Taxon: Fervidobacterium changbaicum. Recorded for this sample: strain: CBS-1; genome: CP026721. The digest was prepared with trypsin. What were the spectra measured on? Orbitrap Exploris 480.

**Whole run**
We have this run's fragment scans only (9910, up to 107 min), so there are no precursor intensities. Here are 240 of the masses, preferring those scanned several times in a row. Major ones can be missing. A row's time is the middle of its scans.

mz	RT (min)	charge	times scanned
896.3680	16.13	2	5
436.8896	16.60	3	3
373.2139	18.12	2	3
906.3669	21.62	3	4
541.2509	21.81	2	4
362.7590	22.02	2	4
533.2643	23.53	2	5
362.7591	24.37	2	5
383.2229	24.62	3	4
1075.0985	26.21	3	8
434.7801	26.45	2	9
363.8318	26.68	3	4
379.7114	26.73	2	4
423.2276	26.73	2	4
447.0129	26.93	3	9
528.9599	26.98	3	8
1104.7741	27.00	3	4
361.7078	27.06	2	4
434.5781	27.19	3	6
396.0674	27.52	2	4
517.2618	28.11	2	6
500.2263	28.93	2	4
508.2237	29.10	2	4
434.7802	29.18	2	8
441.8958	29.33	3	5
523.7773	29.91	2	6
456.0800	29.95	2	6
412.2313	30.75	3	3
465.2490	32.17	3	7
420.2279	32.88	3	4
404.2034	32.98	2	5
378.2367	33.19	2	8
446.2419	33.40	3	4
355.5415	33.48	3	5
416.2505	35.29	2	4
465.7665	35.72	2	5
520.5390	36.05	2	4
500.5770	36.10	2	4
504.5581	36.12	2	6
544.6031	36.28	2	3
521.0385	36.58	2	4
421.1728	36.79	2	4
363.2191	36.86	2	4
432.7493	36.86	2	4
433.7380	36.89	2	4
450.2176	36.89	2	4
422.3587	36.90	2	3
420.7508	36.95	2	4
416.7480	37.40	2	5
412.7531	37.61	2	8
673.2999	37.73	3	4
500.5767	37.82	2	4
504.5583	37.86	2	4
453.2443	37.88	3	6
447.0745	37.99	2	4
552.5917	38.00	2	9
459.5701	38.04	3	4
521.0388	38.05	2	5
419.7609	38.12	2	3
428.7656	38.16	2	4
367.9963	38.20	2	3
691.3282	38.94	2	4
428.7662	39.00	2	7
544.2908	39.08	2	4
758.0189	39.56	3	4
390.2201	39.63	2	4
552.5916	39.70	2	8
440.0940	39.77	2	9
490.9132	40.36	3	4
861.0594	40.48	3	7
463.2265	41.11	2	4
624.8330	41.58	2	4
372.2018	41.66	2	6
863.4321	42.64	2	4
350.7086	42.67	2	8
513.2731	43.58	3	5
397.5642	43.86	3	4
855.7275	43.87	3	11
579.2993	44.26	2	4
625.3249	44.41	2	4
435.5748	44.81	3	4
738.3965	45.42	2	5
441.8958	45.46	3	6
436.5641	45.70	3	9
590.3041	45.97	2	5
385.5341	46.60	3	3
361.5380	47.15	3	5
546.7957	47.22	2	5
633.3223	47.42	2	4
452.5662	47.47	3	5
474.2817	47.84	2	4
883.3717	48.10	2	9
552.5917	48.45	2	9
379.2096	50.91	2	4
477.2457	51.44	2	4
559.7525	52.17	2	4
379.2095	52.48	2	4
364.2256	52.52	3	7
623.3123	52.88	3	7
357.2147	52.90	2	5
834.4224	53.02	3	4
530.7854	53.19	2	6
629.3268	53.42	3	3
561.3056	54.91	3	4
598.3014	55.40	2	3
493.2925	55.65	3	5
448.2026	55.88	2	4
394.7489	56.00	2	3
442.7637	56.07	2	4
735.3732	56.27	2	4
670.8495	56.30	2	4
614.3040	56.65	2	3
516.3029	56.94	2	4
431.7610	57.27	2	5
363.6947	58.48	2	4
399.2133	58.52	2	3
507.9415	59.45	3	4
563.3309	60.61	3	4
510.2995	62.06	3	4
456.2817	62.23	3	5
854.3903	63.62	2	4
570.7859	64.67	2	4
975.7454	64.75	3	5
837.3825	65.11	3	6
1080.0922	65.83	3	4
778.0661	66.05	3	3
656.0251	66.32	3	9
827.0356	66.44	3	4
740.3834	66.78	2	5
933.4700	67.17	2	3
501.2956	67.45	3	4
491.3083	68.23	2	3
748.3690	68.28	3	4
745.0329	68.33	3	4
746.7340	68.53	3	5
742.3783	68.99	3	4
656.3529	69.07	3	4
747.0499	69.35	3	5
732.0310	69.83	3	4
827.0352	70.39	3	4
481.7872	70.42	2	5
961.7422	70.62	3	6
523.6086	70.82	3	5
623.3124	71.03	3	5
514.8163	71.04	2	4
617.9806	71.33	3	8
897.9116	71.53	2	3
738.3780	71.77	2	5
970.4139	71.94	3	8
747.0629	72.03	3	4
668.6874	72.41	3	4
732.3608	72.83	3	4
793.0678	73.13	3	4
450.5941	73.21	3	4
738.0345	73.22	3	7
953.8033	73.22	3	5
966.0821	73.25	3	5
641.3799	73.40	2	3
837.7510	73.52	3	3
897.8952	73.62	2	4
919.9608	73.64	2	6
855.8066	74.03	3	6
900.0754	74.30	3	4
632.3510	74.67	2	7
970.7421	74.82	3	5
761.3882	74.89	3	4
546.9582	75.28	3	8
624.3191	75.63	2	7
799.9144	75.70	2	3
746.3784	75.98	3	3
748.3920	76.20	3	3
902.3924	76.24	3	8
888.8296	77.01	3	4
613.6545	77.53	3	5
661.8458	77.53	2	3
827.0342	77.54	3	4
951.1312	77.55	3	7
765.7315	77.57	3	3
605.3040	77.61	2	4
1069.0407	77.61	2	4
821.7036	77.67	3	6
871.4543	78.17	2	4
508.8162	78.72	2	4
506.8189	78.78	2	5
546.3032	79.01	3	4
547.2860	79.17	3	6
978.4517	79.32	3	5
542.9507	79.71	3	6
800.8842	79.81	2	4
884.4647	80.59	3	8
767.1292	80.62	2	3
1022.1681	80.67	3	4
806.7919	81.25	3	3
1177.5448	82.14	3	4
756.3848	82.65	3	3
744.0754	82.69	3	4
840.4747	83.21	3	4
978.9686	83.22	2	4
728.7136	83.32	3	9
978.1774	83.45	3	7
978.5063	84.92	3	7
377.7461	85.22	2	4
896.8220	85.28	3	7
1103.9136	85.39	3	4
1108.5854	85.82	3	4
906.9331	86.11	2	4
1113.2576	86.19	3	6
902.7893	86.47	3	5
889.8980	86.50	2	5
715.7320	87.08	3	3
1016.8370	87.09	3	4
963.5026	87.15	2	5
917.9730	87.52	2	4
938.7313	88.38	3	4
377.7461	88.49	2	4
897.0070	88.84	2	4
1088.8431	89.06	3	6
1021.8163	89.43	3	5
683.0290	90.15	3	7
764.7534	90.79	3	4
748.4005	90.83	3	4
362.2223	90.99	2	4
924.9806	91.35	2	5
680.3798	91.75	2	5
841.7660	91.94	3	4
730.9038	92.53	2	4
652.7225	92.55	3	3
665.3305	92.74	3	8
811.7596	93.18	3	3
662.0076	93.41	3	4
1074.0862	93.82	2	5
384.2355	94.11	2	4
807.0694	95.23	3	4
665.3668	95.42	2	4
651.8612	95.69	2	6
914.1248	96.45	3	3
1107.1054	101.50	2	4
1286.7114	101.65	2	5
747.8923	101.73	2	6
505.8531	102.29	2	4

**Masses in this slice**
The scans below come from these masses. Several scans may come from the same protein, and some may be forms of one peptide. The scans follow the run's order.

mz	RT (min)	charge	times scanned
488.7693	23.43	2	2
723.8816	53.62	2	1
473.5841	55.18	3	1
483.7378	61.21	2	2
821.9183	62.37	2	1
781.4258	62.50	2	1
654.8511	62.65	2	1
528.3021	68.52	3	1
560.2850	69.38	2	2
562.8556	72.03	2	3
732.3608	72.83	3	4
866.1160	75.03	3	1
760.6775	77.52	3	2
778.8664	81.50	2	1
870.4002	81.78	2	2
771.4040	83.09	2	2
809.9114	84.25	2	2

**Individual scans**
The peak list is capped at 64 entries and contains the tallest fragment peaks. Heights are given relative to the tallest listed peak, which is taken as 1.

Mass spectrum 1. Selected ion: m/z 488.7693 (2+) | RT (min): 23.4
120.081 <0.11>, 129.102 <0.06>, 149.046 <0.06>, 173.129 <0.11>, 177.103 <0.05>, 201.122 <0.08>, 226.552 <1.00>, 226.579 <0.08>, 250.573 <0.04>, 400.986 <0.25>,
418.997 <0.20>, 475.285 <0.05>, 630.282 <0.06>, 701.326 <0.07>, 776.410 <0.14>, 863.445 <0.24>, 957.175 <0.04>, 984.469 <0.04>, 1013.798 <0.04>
Match: ISSDVNTIK (good)
Matched peaks: 475.29 y4, 776.41 y7, 863.45 y8, 201.12 b2, 129.10 y1-H2O, 173.13 a2

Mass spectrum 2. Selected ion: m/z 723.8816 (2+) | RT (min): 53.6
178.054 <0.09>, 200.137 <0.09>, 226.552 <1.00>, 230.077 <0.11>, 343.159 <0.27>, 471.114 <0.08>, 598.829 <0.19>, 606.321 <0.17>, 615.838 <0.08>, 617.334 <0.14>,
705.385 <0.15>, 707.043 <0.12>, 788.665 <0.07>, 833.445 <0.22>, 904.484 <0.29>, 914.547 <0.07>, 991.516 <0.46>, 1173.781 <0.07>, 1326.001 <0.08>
Match: IDNLSAQVGSLSSR (good)
Matched peaks: 606.32 y6, 705.39 y7, 833.45 y8, 904.48 y9, 991.52 y10, 343.16 b3, 230.08 internal-DN

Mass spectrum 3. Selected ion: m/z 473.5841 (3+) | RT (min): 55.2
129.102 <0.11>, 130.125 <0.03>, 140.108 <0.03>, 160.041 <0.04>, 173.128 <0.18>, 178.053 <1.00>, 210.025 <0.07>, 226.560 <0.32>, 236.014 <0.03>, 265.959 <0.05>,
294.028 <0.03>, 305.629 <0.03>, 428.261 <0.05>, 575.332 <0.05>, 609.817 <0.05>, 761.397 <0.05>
Match: SIDDVKADVESLK (good)
Matched peaks: 575.33 y5, 761.40 y7, 609.82 y11^2, 129.10 y1-H2O, 173.13 a2

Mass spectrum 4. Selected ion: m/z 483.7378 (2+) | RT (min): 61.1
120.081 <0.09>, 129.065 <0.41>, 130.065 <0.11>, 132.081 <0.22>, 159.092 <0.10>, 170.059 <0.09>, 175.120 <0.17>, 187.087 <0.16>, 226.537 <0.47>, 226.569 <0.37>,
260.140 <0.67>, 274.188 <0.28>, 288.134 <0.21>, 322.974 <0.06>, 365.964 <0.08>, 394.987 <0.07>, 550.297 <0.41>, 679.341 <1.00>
Match: TWEFEVR (good)
Matched peaks: 175.12 y1, 274.19 y2, 550.30 y4, 679.34 y5, 288.13 b2, 260.14 a2, 120.08 immonium F, 159.09 immonium W

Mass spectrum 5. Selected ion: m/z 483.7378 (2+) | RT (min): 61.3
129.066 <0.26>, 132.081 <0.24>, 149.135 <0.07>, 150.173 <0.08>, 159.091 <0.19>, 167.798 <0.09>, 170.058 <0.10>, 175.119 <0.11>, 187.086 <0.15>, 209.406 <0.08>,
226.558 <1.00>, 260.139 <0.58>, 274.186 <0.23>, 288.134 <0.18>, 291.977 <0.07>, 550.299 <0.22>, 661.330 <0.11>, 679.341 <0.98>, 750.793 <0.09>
Same precursor as scan 4 and at about the same time. The peaks in common include that scan's b2, y1, y2, y4 and y5.
Match: TWEFEVR (good)
Matched peaks: 175.12 y1, 274.19 y2, 550.30 y4, 679.34 y5, 288.13 b2, 661.33 y5-H2O, 260.14 a2, 159.09 immonium W

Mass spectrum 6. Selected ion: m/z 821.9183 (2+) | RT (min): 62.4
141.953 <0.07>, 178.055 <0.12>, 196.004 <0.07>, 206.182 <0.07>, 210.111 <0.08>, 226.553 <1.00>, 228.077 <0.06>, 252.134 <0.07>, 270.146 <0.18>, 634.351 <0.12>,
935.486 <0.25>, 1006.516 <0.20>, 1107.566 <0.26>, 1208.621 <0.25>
Match: VSTFTTADSVSALTSR (good)
Matched peaks: 634.35 y6, 935.49 y9, 1006.52 y10, 1107.57 y11, 1208.62 y12, 270.15 b3-H2O

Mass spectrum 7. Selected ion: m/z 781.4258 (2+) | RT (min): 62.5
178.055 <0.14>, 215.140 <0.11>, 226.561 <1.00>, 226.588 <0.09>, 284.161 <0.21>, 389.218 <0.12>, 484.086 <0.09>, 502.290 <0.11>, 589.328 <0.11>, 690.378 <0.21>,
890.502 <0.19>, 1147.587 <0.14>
Match: LTSLEQTVTSLNQK (firm)
Matched peaks: 389.22 y3, 502.29 y4, 589.33 y5, 690.38 y6, 890.50 y8, 1147.59 y10, 215.14 b2, 284.16 b3-H2O

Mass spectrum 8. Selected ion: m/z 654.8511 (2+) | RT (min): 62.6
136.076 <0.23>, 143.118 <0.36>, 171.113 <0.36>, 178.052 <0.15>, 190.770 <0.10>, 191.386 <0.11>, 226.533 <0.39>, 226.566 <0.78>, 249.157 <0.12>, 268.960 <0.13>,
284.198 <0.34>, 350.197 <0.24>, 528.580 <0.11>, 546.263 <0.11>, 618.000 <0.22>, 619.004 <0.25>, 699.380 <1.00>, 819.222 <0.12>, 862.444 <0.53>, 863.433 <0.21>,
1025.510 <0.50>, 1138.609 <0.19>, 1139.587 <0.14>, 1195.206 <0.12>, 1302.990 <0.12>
Match: AVLYYPQELGR (good)
Matched peaks: 699.38 y6, 350.20 y6^2, 862.44 y7, 1025.51 y8, 171.11 b2, 284.20 b3, 143.12 a2, 136.08 immonium Y

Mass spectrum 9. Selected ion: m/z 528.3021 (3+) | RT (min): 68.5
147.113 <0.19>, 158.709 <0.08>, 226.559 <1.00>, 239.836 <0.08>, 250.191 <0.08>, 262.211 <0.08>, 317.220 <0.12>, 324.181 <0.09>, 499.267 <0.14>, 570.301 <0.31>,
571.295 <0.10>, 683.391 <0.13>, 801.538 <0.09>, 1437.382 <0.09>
Match: NRLDALNNEILGLK (good)
Matched peaks: 147.11 y1, 317.22 y3, 499.27 b4, 570.30 b5, 683.39 b6

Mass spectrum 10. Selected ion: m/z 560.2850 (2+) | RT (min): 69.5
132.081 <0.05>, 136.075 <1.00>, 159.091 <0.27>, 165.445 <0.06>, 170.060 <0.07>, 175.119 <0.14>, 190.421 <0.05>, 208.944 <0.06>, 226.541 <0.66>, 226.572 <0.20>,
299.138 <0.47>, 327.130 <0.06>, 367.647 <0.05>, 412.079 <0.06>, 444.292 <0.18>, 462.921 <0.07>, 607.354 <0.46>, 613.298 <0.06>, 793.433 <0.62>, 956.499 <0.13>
Match: YYWYVVAR (firm)
Matched peaks: 175.12 y1, 444.29 y4, 607.35 y5, 793.43 y6, 956.50 y7, 327.13 b2, 299.14 a2, 136.08 immonium Y, 159.09 immonium W

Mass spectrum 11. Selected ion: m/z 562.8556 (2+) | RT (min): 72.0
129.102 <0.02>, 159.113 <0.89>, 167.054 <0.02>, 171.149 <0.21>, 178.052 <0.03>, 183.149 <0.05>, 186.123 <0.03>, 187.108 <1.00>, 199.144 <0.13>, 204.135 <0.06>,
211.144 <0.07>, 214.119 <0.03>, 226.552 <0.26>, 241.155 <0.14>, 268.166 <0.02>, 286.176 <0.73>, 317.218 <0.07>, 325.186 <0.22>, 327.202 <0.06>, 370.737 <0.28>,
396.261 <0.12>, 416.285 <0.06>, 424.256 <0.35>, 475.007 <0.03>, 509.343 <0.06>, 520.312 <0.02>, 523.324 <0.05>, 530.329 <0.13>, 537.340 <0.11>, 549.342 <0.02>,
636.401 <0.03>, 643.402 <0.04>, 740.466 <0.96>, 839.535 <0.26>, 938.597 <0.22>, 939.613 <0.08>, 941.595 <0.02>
Match: SVVVPINVLGK (firm)
Matched peaks: 204.14 y2, 317.22 y3, 416.29 y4, 530.33 y5, 740.47 y7, 370.74 y7^2, 839.54 y8, 938.60 y9, 187.11 b2, 286.18 b3, 129.10 y1-H2O, 186.12 y2-H2O, 268.17 b3-H2O, 159.11 a2, 171.15 internal-VV-CO, 183.15 internal-PI-CO, 199.14 internal-VV, 211.14 internal-PI, 214.12 internal-NV, 325.19 internal-PIN, 327.20 internal-INV, 424.26 internal-VPIN, 537.34 internal-PINVL

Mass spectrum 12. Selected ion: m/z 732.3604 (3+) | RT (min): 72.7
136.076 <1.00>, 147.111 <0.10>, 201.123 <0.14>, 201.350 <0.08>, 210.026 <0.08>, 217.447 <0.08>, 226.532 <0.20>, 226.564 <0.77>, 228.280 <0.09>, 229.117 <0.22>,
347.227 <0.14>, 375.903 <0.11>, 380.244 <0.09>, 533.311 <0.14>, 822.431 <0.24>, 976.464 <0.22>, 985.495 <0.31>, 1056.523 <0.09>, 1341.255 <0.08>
Match: VEVKDSFGNYAYSTTWSLK (good)
Matched peaks: 147.11 y1, 347.23 y3, 533.31 y4, 822.43 y7, 985.50 y8, 1056.52 y9, 229.12 b2, 976.46 b9, 201.12 a2, 136.08 immonium Y

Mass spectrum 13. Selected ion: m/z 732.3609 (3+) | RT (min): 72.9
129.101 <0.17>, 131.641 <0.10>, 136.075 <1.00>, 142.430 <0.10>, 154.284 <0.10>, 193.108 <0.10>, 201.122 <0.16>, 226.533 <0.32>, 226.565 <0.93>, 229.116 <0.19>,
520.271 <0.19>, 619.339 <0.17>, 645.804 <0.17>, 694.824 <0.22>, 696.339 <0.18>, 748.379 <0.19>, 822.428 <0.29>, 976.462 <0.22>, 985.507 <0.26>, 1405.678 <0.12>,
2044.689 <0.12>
The same precursor as scan 12 and at about the same time. The peaks in common include scan 12's b2, b9, y7 and y8.
Match: VEVKDSFGNYAYSTTWSLK (tentative)
Matched peaks: 822.43 y7, 985.51 y8, 229.12 b2, 976.46 b9, 129.10 y1-H2O, 201.12 a2, 136.08 immonium Y

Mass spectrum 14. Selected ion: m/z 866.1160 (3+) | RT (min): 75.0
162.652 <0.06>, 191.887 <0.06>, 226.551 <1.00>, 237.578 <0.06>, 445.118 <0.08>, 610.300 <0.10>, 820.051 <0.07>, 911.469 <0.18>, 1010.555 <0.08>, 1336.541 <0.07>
Match: NVKDLQDTVSGISTQVSTISSSTTK (tentative)
Matched peaks: 610.30 y6, 911.47 y9, 1010.56 y10

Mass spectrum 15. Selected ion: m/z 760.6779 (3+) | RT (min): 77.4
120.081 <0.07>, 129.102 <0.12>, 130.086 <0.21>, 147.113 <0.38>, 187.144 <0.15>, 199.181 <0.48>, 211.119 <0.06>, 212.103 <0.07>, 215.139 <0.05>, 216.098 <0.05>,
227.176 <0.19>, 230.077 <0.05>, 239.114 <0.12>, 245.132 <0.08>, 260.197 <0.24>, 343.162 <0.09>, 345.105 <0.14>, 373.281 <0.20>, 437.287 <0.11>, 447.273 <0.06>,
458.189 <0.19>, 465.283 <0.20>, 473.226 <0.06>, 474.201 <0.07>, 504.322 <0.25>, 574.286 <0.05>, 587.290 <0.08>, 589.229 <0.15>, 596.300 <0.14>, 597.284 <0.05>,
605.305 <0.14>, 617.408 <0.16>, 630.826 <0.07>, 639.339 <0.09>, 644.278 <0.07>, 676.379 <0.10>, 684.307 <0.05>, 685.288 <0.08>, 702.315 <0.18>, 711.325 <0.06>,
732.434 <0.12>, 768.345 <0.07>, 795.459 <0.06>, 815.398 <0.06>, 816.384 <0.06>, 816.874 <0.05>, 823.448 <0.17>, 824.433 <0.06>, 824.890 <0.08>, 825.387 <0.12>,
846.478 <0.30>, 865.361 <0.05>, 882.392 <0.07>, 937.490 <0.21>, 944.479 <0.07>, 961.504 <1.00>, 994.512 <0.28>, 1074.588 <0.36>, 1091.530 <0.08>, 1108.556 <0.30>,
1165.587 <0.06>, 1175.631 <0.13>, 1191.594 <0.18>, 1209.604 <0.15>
Match: no peptide assigned

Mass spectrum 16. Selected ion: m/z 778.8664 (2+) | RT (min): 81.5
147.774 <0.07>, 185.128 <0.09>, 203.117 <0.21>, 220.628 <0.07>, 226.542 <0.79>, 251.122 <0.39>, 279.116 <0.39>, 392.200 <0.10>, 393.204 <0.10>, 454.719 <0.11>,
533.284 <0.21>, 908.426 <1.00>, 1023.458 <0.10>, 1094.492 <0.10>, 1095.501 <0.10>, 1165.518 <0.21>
Match: FMIAADPYDGGLMR (good)
Matched peaks: 533.28 y5, 908.43 y8, 454.72 y8^2, 1023.46 y9, 1094.49 y10, 1165.52 y11, 279.12 b2, 392.20 b3, 251.12 a2, 185.13 internal-IA, 1095.50 y10+i

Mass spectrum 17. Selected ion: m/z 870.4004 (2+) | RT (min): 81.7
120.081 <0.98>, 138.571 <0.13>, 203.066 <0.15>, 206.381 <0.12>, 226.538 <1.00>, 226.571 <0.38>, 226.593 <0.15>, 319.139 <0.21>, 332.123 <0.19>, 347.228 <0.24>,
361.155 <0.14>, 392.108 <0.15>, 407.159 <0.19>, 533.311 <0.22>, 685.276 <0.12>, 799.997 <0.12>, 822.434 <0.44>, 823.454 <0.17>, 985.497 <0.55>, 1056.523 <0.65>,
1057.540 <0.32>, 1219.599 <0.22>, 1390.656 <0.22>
Relative to scan 12, this peptide measures about 455.27 Da lighter. Recurring here: scan 12's y3, y4, y7, y8 and y9.
Match: DSFGNYAYSTTWSLK (firm)
Matched peaks: 347.23 y3, 533.31 y4, 822.43 y7, 985.50 y8, 1056.52 y9, 1219.60 y10, 1390.66 y12, 203.07 b2, 407.16 b4, 332.12 b3-H2O, 319.14 internal-FGN, 120.08 immonium F

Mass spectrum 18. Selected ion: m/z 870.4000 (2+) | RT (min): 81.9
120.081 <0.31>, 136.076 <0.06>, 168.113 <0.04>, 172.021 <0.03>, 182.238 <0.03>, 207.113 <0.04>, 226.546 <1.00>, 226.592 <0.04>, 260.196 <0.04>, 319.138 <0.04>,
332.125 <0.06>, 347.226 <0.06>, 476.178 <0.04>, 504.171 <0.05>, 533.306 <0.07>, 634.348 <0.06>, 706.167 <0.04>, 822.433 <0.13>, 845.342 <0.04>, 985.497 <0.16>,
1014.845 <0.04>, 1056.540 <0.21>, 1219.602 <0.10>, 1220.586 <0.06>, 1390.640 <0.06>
Same precursor as scan 17 and at about the same time. The peaks in common include that scan's y3, y4, y7, y8, y9, y10 and y12.
Match: DSFGNYAYSTTWSLK (firm)
Matched peaks: 260.20 y2, 347.23 y3, 533.31 y4, 634.35 y5, 822.43 y7, 985.50 y8, 1056.54 y9, 1219.60 y10, 1390.64 y12, 332.13 b3-H2O, 504.17 b5-NH3, 319.14 internal-FGN, 120.08 immonium F, 136.08 immonium Y

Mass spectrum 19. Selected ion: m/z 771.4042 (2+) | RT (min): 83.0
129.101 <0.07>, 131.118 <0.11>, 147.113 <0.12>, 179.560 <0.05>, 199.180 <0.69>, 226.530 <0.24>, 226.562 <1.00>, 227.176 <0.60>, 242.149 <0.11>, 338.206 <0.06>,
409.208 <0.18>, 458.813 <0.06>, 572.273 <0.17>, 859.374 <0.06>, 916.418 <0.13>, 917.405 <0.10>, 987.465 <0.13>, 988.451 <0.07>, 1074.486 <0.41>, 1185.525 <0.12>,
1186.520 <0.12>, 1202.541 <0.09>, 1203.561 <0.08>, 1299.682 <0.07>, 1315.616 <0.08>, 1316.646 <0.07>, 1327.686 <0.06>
Match: ILLQSAGTWYFDK (firm)
Matched peaks: 147.11 y1, 409.21 y3, 572.27 y4, 916.42 y7, 987.47 y8, 1074.49 y9, 1202.54 y10, 1315.62 y11, 227.18 b2, 129.10 y1-H2O, 1185.53 y10-NH3, 199.18 a2, 242.15 internal-LQ, 1186.52 y10-NH3+i

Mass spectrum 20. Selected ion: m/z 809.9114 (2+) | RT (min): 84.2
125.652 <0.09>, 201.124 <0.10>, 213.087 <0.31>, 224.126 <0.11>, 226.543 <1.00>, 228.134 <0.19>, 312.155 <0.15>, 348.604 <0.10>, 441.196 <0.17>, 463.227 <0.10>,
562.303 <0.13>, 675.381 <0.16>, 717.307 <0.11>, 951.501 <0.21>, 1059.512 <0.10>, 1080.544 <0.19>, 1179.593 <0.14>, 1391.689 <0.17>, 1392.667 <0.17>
Match: INPDVEFEIVNMAK (firm)
Matched peaks: 463.23 y4, 562.30 y5, 675.38 y6, 951.50 y8, 1080.54 y9, 1179.59 y10, 1391.69 y12, 228.13 b2, 201.12 y2-NH3, 312.16 internal-PDV, 441.20 internal-PDVE, 717.31 internal-PDVEFE

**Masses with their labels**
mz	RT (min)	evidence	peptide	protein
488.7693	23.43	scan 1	ISSDVNTIK	SLH domain-containing protein (A0ABX5QR65)
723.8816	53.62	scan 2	IDNLSAQVGSLSSR	SLH domain-containing protein (A0ABX5QR65)
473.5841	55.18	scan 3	SIDDVKADVESLK	SLH domain-containing protein (A0ABX5QR65)
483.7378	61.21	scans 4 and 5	TWEFEVR	Fibronectin type III domain-containing protein (A0ABX5QT92)
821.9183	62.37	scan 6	VSTFTTADSVSALTSR	SLH domain-containing protein (A0ABX5QR65)
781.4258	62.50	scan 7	LTSLEQTVTSLNQK	SLH domain-containing protein (A0ABX5QR65)
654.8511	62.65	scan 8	AVLYYPQELGR	Peroxiredoxin (A0AAE5XBZ0)
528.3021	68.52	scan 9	NRLDALNNEILGLK	SLH domain-containing protein (A0ABX5QR65)
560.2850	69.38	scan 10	YYWYVVAR	Fibronectin type III domain-containing protein (A0ABX5QT92)
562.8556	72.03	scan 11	SVVVPINVLGK	Fibronectin type III domain-containing protein (A0ABX5QT92)
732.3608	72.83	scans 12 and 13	VEVKDSFGNYAYSTTWSLK	Fibronectin type III domain-containing protein (A0ABX5QT92)
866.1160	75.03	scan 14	NVKDLQDTVSGISTQVSTISSSTTK (uncertain)	SLH domain-containing protein (A0ABX5QR65), if the peptide is right
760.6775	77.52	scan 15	unassigned	-
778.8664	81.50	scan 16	FMIAADPYDGGLMR	Sugar ABC transporter substrate-binding protein (A0ABX5QR18)
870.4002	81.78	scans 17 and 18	DSFGNYAYSTTWSLK	Fibronectin type III domain-containing protein (A0ABX5QT92)
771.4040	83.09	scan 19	ILLQSAGTWYFDK	Sugar ABC transporter substrate-binding protein (A0ABX5QR18)
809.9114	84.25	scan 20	INPDVEFEIVNMAK	Sugar ABC transporter substrate-binding protein (A0ABX5QR18)

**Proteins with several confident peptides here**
- Scans 1, 2, 3, 6, 7 and 9: 6 peptides of SLH domain-containing protein (CBS1_03115, A0ABX5QR65). These scans cover residues 131-144, 195-207, 210-239, 271-279 and 287-300 of its 506 residues. Scan 14 may belong here too.
- Scans 4, 5, 10, 11, 12, 17 and 18: 5 peptides of Fibronectin type III domain-containing protein (CBS1_08430, A0ABX5QT92). These scans cover residues 608-626, 694-712 and 723-729 of its 731 residues. Scan 13 may belong here too.
- Scans 16, 19 and 20: 3 peptides of Sugar ABC transporter substrate-binding protein (CBS1_03595, A0ABX5QR18). These scans cover residues 51-64 and 182-208 of its 419 residues.